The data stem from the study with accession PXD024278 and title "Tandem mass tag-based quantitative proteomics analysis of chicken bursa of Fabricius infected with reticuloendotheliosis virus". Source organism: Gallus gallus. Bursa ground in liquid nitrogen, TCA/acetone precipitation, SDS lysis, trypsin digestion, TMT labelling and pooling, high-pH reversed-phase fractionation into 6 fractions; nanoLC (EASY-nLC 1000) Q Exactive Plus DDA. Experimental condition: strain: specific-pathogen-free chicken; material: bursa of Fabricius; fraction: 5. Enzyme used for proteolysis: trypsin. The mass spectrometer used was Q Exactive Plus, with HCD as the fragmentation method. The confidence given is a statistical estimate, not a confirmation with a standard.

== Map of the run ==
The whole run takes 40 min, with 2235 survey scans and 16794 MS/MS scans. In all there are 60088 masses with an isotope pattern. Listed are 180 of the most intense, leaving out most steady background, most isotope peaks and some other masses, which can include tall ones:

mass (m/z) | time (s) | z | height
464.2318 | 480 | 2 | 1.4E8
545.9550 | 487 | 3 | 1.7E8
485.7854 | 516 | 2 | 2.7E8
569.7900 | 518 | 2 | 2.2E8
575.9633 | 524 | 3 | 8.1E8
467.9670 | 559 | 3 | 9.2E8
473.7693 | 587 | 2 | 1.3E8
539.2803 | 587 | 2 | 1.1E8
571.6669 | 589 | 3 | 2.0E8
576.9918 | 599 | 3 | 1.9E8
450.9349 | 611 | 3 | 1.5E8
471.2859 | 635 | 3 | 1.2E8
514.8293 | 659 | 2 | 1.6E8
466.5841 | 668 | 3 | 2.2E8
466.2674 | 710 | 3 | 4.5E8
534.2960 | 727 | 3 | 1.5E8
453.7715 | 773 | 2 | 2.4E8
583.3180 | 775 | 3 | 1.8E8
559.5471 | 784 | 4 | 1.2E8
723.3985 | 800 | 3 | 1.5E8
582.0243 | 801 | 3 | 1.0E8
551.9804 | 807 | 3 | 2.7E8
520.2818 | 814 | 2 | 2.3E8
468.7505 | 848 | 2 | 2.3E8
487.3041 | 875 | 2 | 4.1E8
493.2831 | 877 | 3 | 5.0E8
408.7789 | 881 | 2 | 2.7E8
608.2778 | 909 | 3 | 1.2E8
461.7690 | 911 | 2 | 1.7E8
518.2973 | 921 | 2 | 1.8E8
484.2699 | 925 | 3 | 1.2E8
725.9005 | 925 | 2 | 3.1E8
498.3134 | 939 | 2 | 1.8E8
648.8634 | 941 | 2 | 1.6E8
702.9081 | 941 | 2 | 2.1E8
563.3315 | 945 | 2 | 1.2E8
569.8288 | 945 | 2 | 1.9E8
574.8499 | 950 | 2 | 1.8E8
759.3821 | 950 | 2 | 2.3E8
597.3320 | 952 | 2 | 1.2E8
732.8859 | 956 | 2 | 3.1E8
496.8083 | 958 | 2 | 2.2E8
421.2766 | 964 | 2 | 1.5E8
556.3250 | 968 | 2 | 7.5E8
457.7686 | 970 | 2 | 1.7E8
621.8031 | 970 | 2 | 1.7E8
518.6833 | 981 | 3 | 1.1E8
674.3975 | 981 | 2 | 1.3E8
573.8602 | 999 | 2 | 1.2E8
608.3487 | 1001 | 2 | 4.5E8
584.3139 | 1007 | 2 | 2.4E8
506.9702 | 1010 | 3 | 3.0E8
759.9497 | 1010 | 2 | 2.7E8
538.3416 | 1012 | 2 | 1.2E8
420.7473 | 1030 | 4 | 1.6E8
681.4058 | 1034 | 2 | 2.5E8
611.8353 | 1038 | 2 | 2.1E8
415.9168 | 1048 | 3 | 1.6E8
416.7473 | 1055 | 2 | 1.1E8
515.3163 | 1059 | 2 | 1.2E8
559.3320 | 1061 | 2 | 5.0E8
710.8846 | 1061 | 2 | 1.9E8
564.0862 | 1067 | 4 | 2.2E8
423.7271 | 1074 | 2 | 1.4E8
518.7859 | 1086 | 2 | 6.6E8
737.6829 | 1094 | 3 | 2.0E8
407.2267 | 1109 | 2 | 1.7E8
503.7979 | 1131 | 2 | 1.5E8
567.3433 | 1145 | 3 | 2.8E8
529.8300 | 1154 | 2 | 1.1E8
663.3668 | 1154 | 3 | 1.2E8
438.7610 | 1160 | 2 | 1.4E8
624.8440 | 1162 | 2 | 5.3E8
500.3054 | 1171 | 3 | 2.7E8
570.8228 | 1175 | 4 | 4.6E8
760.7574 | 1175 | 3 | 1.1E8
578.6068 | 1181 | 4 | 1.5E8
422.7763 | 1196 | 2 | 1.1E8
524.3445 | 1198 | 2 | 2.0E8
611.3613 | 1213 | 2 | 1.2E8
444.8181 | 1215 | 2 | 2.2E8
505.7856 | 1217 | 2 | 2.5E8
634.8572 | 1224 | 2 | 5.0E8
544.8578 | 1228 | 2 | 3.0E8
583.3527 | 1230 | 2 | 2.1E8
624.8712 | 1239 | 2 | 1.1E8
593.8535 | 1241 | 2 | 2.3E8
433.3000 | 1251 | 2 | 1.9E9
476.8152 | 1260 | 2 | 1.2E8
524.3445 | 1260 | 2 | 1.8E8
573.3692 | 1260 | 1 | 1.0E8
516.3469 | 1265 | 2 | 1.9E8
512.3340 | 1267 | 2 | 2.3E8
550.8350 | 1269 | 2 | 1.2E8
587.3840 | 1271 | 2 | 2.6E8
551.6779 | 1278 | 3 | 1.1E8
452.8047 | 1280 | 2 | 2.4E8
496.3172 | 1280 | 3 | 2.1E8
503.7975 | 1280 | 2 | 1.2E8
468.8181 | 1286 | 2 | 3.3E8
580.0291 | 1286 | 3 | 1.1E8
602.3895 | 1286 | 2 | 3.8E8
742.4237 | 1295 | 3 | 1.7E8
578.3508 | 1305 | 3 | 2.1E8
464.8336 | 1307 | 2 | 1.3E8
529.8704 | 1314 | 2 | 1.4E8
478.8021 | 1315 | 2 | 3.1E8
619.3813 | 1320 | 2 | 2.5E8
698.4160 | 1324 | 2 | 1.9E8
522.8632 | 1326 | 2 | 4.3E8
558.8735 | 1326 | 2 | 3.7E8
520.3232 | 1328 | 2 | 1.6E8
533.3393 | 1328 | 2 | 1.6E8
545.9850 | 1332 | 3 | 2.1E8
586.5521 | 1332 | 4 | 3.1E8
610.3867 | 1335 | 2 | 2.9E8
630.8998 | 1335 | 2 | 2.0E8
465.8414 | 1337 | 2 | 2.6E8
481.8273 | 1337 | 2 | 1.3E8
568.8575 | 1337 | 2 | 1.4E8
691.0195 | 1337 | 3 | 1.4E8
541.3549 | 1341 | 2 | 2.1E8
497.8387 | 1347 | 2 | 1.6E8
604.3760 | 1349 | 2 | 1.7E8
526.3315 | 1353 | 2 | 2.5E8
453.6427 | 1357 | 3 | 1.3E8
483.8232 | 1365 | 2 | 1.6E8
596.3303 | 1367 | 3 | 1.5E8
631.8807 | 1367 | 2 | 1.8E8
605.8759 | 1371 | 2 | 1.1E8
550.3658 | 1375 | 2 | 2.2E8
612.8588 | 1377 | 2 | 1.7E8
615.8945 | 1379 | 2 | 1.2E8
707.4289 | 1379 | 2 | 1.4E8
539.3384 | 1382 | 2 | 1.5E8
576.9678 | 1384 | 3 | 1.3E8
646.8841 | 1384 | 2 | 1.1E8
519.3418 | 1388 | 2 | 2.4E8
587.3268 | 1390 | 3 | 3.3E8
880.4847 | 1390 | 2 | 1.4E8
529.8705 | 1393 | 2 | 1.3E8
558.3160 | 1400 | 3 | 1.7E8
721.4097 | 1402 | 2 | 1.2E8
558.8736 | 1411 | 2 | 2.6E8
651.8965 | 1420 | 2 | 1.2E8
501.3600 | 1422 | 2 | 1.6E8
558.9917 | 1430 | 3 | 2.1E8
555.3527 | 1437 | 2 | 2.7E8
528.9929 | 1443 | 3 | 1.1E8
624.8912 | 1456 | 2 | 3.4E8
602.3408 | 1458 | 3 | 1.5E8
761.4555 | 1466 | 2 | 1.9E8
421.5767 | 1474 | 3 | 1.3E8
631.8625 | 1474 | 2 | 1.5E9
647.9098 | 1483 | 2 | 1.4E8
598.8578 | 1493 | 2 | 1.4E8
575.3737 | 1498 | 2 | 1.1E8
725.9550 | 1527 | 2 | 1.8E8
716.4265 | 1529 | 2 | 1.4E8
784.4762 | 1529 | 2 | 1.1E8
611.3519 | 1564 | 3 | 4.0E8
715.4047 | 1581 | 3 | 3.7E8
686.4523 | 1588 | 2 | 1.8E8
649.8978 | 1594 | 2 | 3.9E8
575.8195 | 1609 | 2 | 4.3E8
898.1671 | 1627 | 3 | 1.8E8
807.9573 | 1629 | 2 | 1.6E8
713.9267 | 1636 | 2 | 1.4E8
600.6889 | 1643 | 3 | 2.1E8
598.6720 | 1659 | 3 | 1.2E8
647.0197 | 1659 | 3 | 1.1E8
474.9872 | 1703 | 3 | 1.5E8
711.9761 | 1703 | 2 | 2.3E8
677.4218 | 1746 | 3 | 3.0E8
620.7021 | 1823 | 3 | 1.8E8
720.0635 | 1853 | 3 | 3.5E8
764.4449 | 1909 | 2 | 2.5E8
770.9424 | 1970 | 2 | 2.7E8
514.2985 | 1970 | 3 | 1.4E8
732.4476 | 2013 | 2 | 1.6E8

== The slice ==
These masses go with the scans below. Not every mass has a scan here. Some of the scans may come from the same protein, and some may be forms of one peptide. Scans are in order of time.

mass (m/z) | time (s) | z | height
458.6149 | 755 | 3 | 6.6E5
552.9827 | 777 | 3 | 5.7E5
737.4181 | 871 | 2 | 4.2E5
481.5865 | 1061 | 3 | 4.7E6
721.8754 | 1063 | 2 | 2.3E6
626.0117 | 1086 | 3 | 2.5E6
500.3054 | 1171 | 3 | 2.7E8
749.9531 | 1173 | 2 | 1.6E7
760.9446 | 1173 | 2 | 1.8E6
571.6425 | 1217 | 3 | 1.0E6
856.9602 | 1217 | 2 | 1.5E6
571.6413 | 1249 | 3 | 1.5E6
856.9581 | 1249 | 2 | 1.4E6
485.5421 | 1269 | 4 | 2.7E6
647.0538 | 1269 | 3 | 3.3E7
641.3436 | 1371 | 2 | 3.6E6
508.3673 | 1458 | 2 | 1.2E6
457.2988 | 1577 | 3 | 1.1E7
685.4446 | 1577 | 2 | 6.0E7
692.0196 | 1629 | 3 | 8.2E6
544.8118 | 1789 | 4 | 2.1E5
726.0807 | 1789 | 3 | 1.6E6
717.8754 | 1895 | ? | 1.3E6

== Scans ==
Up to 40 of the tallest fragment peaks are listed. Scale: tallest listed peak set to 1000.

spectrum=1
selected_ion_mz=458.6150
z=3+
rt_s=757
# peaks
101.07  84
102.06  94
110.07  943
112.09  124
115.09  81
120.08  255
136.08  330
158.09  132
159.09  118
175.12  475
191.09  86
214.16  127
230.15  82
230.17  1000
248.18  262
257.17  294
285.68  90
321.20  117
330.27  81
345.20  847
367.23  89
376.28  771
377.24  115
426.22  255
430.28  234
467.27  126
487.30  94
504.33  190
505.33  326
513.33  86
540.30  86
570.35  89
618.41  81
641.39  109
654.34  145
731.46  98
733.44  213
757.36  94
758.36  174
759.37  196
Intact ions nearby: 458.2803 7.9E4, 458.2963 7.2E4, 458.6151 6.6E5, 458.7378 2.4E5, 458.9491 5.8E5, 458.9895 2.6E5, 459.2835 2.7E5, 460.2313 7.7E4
Fragment annotation: 376.28 -> y1 +K[+229.1629], 513.33 -> y2 +H, 257.17 -> y2²⁺, 570.35 -> y3 +G, 285.68 -> y3²⁺, 641.39 -> y4 +A, 321.20 -> y4²⁺, 505.33 -> b2 +K[+229.1629]F, 618.41 -> b3 +L, 733.44 -> b4 +D, 367.23 -> b4²⁺, 330.27 -> a1, 110.07 -> H immonium, 120.08 -> F immonium, 230.17 -> cleaved tag
Call: K[+229.1629]FLDAGHK[+229.1629] (80%); [+229.1629]-KFLDAGHK[+229.1629] (5%); other (15%)
Too few site-determining ions to place the modification firmly.

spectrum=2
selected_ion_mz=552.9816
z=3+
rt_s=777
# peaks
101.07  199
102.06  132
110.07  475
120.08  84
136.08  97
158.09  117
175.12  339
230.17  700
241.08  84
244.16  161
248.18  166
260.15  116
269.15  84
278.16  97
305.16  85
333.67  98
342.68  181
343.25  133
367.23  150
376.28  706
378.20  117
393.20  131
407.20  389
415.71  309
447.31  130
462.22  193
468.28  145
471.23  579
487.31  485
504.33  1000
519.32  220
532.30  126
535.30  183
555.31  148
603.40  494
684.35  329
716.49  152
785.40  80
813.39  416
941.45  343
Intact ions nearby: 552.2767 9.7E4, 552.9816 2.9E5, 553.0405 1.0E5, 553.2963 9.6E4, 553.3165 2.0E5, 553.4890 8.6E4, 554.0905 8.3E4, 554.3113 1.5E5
Fragment annotation: 376.28 -> y1 +K[+229.1629], 504.33 -> y2 +Q, 603.40 -> y3 +V, 716.49 -> y4 +L, 367.23 -> b1 +[+229.1629]-H, 468.28 -> b2 +T, 555.31 -> b3 +S, 278.16 -> b3²⁺, 684.35 -> b4 +E, 342.68 -> b4²⁺, 813.39 -> b5 +E, 407.20 -> b5²⁺, 941.45 -> b6 +Q, 471.23 -> b6²⁺, 244.16 -> y2-NH3²⁺, 269.15 -> b3-H2O²⁺, 333.67 -> b4-H2O²⁺, 462.22 -> b6-H2O²⁺, 785.40 -> a5, 101.07 -> Q immonium, 102.06 -> E immonium, 110.07 -> H immonium, 230.17 -> cleaved tag
Call: [+229.1629]-HTSEEQLVQK[+229.1629] (99%)

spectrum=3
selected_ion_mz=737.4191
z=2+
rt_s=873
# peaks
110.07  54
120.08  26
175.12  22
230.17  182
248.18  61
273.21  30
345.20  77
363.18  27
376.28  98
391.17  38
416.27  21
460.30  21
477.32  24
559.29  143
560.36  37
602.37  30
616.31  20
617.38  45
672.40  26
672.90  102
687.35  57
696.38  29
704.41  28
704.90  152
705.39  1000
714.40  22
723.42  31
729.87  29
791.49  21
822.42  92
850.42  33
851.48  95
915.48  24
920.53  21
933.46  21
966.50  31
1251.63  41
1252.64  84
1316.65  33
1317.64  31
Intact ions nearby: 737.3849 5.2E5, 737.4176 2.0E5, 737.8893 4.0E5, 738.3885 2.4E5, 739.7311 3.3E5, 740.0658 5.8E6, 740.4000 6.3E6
Fragment annotation: 376.28 -> y1 +K[+229.1629], 602.37 -> y3 +PE, 714.40 -> b4, 696.38 -> b4-H2O, 230.17 -> cleaved tag
Call: [+229.1629]-NLEQASPEK[+229.1629] (90%)

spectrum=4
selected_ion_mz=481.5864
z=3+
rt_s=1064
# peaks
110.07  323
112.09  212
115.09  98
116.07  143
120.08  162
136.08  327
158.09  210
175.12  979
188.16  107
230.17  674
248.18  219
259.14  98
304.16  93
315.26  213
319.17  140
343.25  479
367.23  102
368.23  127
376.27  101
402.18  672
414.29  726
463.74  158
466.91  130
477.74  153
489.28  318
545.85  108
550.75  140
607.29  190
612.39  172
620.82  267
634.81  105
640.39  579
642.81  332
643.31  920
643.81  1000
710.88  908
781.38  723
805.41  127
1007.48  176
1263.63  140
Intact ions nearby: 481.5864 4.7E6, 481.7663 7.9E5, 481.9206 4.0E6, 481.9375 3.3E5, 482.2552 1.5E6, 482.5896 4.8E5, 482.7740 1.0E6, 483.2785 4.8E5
Fragment annotation: 175.12 -> y1 +R, 489.28 -> y5, 402.18 -> y7²⁺ +YE[+21.9819], 550.75 -> y10²⁺ +APE, 343.25 -> b1 +[+229.1629]-L, 414.29 -> b2 +A, 640.39 -> b4 +PE, 158.09 -> y1-NH3, 259.14 -> y2-NH3, 315.26 -> a1, 612.39 -> a4, 112.09 -> R-NH3 immonium, 136.08 -> Y immonium, 230.17 -> cleaved tag
Call: [+229.1629]-LAPEYEAAATR and a sodium ion in place of a proton (+21.982 Da), position not fixed by the fragments (90%)

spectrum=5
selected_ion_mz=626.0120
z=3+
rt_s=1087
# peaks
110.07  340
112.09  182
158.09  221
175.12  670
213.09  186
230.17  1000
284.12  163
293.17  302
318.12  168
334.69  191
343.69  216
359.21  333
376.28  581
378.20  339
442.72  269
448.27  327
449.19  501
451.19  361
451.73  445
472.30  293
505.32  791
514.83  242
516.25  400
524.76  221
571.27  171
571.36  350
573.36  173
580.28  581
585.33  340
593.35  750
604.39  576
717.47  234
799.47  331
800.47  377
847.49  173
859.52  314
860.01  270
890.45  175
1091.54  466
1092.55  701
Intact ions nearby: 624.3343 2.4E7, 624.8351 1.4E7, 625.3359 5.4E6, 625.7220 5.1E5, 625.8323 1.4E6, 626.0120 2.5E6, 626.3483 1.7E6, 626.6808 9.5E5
Fragment annotation: 376.28 -> y1 +K[+229.1629], 505.32 -> y2 +Q[+0.9840], 604.39 -> y3 +V, 717.47 -> y4 +L, 448.27 -> b2 +[+229.1629]-FA, 585.33 -> b3 +H, 293.17 -> b3²⁺, 343.69 -> b4²⁺ +T, 451.73 -> b6²⁺ +SE, 516.25 -> b7²⁺ +E, 580.28 -> b8²⁺ +Q, 334.69 -> b4-H2O²⁺, 378.20 -> b5-H2O²⁺, 442.72 -> b6-H2O²⁺, 571.27 -> b8-H2O²⁺, 110.07 -> H immonium, 230.17 -> cleaved tag
Call: [+229.1629]-FAHTSEEQLVQ[+0.9840]K[+229.1629] (99%)

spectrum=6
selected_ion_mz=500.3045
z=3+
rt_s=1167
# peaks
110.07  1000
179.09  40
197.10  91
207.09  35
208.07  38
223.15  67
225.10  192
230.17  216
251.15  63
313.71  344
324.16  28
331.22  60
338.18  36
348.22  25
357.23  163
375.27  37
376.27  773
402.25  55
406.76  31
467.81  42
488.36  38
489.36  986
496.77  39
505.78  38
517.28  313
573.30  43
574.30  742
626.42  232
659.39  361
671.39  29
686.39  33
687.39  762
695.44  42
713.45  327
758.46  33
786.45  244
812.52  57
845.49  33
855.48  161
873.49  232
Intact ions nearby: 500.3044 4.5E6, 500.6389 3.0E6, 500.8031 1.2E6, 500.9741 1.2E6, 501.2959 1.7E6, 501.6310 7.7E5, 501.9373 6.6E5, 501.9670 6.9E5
Fragment annotation: 376.27 -> y1 +K[+229.1629], 489.36 -> y2 +L, 626.42 -> y3 +H, 313.71 -> y3²⁺, 713.45 -> y4 +S, 357.23 -> y4²⁺, 812.52 -> y5 +V, 406.76 -> y5²⁺, 331.22 -> b1 +[+229.1629]-T, 402.25 -> b2 +A, 517.28 -> b3 +D, 574.30 -> b4 +G, 687.39 -> b5 +I, 786.45 -> b6 +V, 873.49 -> b7 +S, 505.78 -> b8²⁺ +H, 695.44 -> y4-H2O, 348.22 -> y4-H2O²⁺, 855.48 -> b7-H2O, 496.77 -> b8-H2O²⁺, 659.39 -> a5, 758.46 -> a6, 845.49 -> a7, 197.10 -> internal SH-CO, 207.09 -> internal SH-H2O, 223.15 -> internal HL-CO, 225.10 -> internal SH, 251.15 -> internal HL, 324.16 -> internal VSH, 338.18 -> internal SHL, 110.07 -> H immonium, 230.17 -> cleaved tag
Call: [+229.1629]-TADGIVSHLK[+229.1629] (99%)

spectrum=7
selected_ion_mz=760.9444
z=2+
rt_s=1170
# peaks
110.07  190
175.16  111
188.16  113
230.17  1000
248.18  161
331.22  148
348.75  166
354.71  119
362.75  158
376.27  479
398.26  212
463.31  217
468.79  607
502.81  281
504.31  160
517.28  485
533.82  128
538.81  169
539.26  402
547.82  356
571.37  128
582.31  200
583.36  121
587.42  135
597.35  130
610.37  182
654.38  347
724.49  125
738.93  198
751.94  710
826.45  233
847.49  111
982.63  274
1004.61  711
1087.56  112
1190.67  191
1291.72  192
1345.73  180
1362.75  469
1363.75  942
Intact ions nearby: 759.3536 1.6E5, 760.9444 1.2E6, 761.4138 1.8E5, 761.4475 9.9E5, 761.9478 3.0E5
Fragment annotation: 376.27 -> y1 +K[+229.1629], 463.31 -> y6²⁺, 982.63 -> y7 +G, 1190.67 -> y9 +AD[+21.9819], 331.22 -> b1 +[+229.1629]-T, 539.26 -> b3 +AD[+21.9819], 751.94 -> precursor-H2O²⁺, 110.07 -> H immonium, 230.17 -> cleaved tag
Call: [+229.1629]-TADGIVSHLK[+229.1629], carrying a sodium ion in place of a proton (+21.982 Da) at an undetermined site (40%); other (60%)

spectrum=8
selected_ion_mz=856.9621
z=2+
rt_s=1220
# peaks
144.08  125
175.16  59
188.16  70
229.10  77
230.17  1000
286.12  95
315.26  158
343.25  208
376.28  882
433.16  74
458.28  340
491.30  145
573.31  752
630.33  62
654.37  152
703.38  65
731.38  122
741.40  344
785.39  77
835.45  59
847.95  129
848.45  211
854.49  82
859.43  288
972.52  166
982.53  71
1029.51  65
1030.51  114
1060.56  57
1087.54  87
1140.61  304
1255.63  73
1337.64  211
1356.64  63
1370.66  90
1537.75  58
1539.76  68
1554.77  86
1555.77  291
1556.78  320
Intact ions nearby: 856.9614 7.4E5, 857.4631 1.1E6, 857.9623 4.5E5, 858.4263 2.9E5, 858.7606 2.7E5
Fragment annotation: 376.28 -> y1 +K[+229.1629], 491.30 -> y2 +D, 654.37 -> y3 +Y, 741.40 -> y4 +S, 854.49 -> y5 +I, 982.53 -> y6 +Q, 1140.61 -> y8 +GT, 1255.63 -> y9 +D, 1370.66 -> y10 +N[+0.9840], 343.25 -> b1 +[+229.1629]-L, 458.28 -> b2 +N[+0.9840], 573.31 -> b3 +D, 630.33 -> b4 +G, 731.38 -> b5 +T, 859.43 -> b6 +Q, 972.52 -> b7 +I, 1337.64 -> b10 +SYD, 315.26 -> a1, 703.38 -> a5, 847.95 -> precursor-H2O²⁺, 848.45 -> precursor-NH3²⁺, 230.17 -> cleaved tag
Call: [+229.1629]-LN[+0.9840]DGTQISYDK[+229.1629] (99%)

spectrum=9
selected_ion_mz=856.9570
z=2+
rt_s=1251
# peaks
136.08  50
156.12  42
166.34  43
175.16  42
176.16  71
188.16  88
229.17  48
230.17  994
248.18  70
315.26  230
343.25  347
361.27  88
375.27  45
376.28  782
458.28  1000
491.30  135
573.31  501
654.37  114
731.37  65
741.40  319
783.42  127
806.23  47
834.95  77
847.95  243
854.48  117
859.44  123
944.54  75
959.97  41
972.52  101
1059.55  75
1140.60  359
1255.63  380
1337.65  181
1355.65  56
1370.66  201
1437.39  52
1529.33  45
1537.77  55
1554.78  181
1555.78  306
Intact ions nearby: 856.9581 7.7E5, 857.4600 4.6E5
The same precursor as scan 8. Shared peaks include that scan's y1, y2, y3, y4, y5, y8, y9 and y10.
Fragment annotation: 376.28 -> y1 +K[+229.1629], 491.30 -> y2 +D, 654.37 -> y3 +Y, 741.40 -> y4 +S, 854.48 -> y5 +I, 1140.60 -> y8 +GTQ, 1255.63 -> y9 +D, 1370.66 -> y10 +N[+0.9840], 343.25 -> b1 +[+229.1629]-L, 458.28 -> b2 +N[+0.9840], 573.31 -> b3 +D, 731.37 -> b5 +GT, 859.44 -> b6 +Q, 972.52 -> b7 +I, 1059.55 -> b8 +S, 1337.65 -> b10 +YD, 315.26 -> a1, 847.95 -> precursor-H2O²⁺, 136.08 -> Y immonium, 230.17 -> cleaved tag
Call: [+229.1629]-LN[+0.9840]DGTQISYDK[+229.1629] (99%)

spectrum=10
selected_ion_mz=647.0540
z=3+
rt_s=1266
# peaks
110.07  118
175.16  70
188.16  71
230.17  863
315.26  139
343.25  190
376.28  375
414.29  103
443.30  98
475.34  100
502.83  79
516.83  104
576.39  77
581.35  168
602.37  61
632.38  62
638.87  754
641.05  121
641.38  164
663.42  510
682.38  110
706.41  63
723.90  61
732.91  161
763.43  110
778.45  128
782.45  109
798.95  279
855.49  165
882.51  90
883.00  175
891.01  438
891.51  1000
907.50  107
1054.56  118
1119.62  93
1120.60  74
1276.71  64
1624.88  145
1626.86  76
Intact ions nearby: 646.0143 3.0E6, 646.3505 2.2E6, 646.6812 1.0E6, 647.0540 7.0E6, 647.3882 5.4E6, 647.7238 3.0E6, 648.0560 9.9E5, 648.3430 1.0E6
Fragment annotation: 376.28 -> y1 +K[+229.1629], 475.34 -> y2 +V, 576.39 -> y3 +T, 663.42 -> y4 +S, 778.45 -> y5 +D, 907.50 -> y6 +E, 1054.56 -> y7 +F, 706.41 -> y8²⁺ +K[+229.1629], 763.43 -> y9²⁺ +N, 798.95 -> y10²⁺ +A, 343.25 -> b1 +[+229.1629]-L, 414.29 -> b2 +A, 443.30 -> b4²⁺ +NK[+229.1629], 516.83 -> b5²⁺ +F, 581.35 -> b6²⁺ +E, 638.87 -> b7²⁺ +D, 682.38 -> b8²⁺ +S, 732.91 -> b9²⁺ +T, 782.45 -> b10²⁺ +V, 723.90 -> b9-H2O²⁺, 315.26 -> a1, 641.05 -> precursor-H2O³⁺, 641.38 -> precursor-NH3³⁺, 230.17 -> cleaved tag
Call: [+229.1629]-LANK[+229.1629]FEDSTVK[+229.1629] (99%)

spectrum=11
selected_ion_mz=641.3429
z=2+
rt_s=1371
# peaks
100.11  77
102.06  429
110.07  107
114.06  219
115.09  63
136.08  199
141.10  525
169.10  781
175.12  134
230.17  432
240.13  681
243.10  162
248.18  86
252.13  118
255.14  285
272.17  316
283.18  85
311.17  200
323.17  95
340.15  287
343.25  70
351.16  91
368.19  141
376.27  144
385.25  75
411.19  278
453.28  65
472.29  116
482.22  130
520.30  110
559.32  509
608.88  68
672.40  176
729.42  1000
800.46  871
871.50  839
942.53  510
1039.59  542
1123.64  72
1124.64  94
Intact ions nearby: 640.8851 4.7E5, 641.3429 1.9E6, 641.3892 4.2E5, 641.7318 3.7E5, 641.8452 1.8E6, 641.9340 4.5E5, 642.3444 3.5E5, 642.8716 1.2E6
Fragment annotation: 175.12 -> y1 +R, 272.17 -> y2 +P, 385.25 -> y3 +L, 472.29 -> y4 +S, 559.32 -> y5 +S, 672.40 -> y6 +I, 729.42 -> y7 +G, 800.46 -> y8 +A, 871.50 -> y9 +A, 942.53 -> y10 +A, 1039.59 -> y11 +P, 520.30 -> y11²⁺, 114.06 -> b1 +[+42.0106]-A, 243.10 -> b2 +E, 340.15 -> b3 +P, 411.19 -> b4 +A, 482.22 -> b5 +A, 255.14 -> y2-NH3, 141.10 -> internal PA-CO, 169.10 -> internal PA, 240.13 -> internal PAA, 311.17 -> internal PAAA, 368.19 -> internal PAAAG, 102.06 -> E immonium
Call: [+42.0106]-AEPAAAGISSLPR (99%)

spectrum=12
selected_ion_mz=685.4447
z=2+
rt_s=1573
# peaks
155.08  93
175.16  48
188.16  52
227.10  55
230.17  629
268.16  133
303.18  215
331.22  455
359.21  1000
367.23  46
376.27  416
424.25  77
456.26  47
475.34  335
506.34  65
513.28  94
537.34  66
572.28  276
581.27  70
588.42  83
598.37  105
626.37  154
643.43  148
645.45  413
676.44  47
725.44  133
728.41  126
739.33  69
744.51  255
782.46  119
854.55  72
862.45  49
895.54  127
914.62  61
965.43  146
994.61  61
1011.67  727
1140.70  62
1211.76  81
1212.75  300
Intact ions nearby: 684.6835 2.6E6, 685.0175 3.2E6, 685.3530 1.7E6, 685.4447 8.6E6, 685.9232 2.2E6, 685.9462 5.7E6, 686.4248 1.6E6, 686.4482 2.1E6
Fragment annotation: 376.27 -> y1 +K[+229.1629], 475.34 -> y2 +V, 588.42 -> y3 +I, 645.45 -> y4 +G, 744.51 -> y5 +V, 914.62 -> y7 +GI, 1011.67 -> y8 +P, 506.34 -> y8²⁺, 359.21 -> b1 +[+229.1629]-E, 456.26 -> b2 +P, 513.28 -> b3 +G, 626.37 -> b4 +I, 725.44 -> b5 +V, 782.46 -> b6 +G, 895.54 -> b7 +I, 994.61 -> b8 +V, 331.22 -> a1, 598.37 -> a4, 676.44 -> precursor-H2O²⁺, 155.08 -> internal PG, 268.16 -> internal PGI, 367.23 -> internal PGIV, 424.25 -> internal PGIVG, 537.34 -> internal PGIVGI, 230.17 -> cleaved tag
Call: [+229.1629]-EPGIVGIVK[+229.1629] (99%)

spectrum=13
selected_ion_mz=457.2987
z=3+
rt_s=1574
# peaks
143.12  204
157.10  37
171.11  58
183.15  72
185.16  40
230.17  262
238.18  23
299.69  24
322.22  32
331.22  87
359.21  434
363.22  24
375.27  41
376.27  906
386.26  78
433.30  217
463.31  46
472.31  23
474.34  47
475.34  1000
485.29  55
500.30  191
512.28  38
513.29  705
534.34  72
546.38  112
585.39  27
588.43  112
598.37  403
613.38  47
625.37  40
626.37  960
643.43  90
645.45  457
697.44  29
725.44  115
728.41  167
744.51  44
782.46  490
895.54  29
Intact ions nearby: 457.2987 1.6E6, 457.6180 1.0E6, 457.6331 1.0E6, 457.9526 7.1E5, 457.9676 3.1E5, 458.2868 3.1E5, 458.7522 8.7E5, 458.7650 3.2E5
Same neutral mass as scan 12, at another charge and at about the same time. Shared peaks include that scan's b5, b6, b7, y1, y2, y3, y4 and y5.
Fragment annotation: 376.27 -> y1 +K[+229.1629], 475.34 -> y2 +V, 238.18 -> y2²⁺, 588.43 -> y3 +I, 645.45 -> y4 +G, 744.51 -> y5 +V, 359.21 -> b1 +[+229.1629]-E, 513.29 -> b3 +PG, 626.37 -> b4 +I, 725.44 -> b5 +V, 782.46 -> b6 +G, 895.54 -> b7 +I, 331.22 -> a1, 485.29 -> a3, 598.37 -> a4, 697.44 -> a5, 143.12 -> internal GI-CO, 157.10 -> internal VG, 171.11 -> internal GI, 230.17 -> cleaved tag
Call: [+229.1629]-EPGIVGIVK[+229.1629] (99%)

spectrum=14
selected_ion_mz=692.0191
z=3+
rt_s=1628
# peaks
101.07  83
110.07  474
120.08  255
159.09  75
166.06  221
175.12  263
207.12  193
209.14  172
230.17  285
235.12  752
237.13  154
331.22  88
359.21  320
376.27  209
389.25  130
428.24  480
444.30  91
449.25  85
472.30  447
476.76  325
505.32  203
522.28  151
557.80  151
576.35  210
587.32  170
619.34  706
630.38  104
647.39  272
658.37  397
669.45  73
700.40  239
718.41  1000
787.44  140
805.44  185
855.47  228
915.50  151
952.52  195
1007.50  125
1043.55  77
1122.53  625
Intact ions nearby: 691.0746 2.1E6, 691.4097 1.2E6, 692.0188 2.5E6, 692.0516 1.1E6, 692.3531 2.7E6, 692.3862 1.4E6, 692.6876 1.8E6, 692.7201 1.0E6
Fragment annotation: 175.12 -> y1 +R, 389.25 -> y3 +TL, 619.34 -> y5 +TE, 718.41 -> y6 +V, 855.47 -> y7 +H, 428.24 -> y7²⁺, 952.52 -> y8 +P, 476.76 -> y8²⁺, 359.21 -> b1 +[+229.1629]-E, 472.30 -> b2 +L, 658.37 -> b3 +W, 805.44 -> b4 +F, 1007.50 -> b6 +SD, 1122.53 -> b7 +D, 787.44 -> b4-H2O, 331.22 -> a1, 444.30 -> a2, 630.38 -> a3, 207.12 -> internal PH-CO, 209.14 -> internal HV-CO, 235.12 -> internal PH, 237.13 -> internal HV, 110.07 -> H immonium, 120.08 -> F immonium, 159.09 -> W immonium, 230.17 -> cleaved tag
Call: [+229.1629]-ELWFSDDPHVTETLR (99%)

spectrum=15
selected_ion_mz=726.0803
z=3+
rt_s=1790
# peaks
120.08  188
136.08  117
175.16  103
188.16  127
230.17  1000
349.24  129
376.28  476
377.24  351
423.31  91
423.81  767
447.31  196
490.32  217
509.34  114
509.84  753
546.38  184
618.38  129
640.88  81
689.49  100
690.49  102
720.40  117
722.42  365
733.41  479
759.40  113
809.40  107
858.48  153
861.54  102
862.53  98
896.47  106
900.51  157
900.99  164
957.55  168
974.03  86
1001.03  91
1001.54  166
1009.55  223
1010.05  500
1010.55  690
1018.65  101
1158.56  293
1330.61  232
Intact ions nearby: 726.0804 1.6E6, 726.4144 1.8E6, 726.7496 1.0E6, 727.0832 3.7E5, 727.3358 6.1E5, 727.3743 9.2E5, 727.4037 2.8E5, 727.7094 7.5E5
Fragment annotation: 376.28 -> y1 +K[+229.1629], 423.81 -> y3²⁺ +LK[+229.1629], 1018.65 -> y5 +GN[+0.9840], 509.84 -> y5²⁺, 640.88 -> y7²⁺ +FD, 722.42 -> y8²⁺ +Y, 900.51 -> y11²⁺ +LQD, 377.24 -> b1 +[+229.1629]-F, 490.32 -> b2 +L, 618.38 -> b3 +Q, 733.41 -> b4 +D, 896.47 -> b5 +Y, 1158.56 -> b7 +FD, 1330.61 -> b9 +GN[+0.9840], 900.99 -> b11²⁺ +LK[+229.1629], 349.24 -> a1, 720.40 -> precursor-NH3³⁺, 120.08 -> F immonium, 136.08 -> Y immonium, 230.17 -> cleaved tag
Call: [+229.1629]-FLQDYFDGN[+0.9840]LK[+229.1629]K[+229.1629] (99%)

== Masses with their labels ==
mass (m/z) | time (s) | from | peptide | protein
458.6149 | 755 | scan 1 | K[+229.1629]FLDAGHK[+229.1629] (site uncertain) | PDIA3
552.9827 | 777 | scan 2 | [+229.1629]-HTSEEQLVQK[+229.1629] | PDIA3
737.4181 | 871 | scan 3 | [+229.1629]-NLEQASPEK[+229.1629] | ARID4A
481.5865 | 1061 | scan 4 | [+229.1629]-LAPEYEAAATR and a sodium ion in place of a proton (+21.982 Da), position not fixed by the fragments | PDIA3
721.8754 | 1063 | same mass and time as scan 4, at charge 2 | [+229.1629]-LAPEYEAAATR with a sodium ion in place of a proton (+21.982 Da); the site is not settled | PDIA3
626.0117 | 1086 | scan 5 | [+229.1629]-FAHTSEEQLVQ[+0.9840]K[+229.1629] | PDIA3
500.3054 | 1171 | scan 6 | [+229.1629]-TADGIVSHLK[+229.1629] | PDIA3
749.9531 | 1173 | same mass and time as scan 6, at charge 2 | [+229.1629]-TADGIVSHLK[+229.1629] | PDIA3
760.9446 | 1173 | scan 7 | [+229.1629]-TADGIVSHLK[+229.1629] + a sodium ion in place of a proton (+21.982 Da) (site open) (only a guess) | PDIA3, if the peptide is right
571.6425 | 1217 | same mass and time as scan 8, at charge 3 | [+229.1629]-LN[+0.9840]DGTQISYDK[+229.1629] | AIFM1
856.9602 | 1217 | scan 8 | [+229.1629]-LN[+0.9840]DGTQISYDK[+229.1629] | AIFM1
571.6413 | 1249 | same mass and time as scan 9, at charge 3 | [+229.1629]-LN[+0.9840]DGTQISYDK[+229.1629] | AIFM1
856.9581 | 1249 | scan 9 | [+229.1629]-LN[+0.9840]DGTQISYDK[+229.1629] | AIFM1
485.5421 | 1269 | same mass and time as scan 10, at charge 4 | [+229.1629]-LANK[+229.1629]FEDSTVK[+229.1629] | PDIA3
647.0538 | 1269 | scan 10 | [+229.1629]-LANK[+229.1629]FEDSTVK[+229.1629] | PDIA3
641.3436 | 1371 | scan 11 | [+42.0106]-AEPAAAGISSLPR | DIP2B
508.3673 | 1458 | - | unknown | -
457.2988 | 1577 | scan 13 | [+229.1629]-EPGIVGIVK[+229.1629] | THYN1
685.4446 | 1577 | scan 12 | [+229.1629]-EPGIVGIVK[+229.1629] | THYN1
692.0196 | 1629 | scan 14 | [+229.1629]-ELWFSDDPHVTETLR | AIFM1
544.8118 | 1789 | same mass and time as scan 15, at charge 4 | [+229.1629]-FLQDYFDGN[+0.9840]LK[+229.1629]K[+229.1629] | PDIA3
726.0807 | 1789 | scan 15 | [+229.1629]-FLQDYFDGN[+0.9840]LK[+229.1629]K[+229.1629] | PDIA3
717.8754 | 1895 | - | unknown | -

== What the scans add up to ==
- Scans 1, 2, 4, 5, 6, 10 and 15: 7 peptides of Protein disulfide-isomerase A3 (PDIA3, Q8JG64). These scans cover residues 61-71, 118-127, 182-193, 209-219, 287-294 and 350-361 of its 505 residues. Scan 7 may belong here too.
- Scans 8, 9 and 14: 2 peptides of Apoptosis-inducing factor 1, mitochondrial (AIFM1, A0A8V0YWM3). These scans cover residues 156-170 and 223-233 of its 628 residues.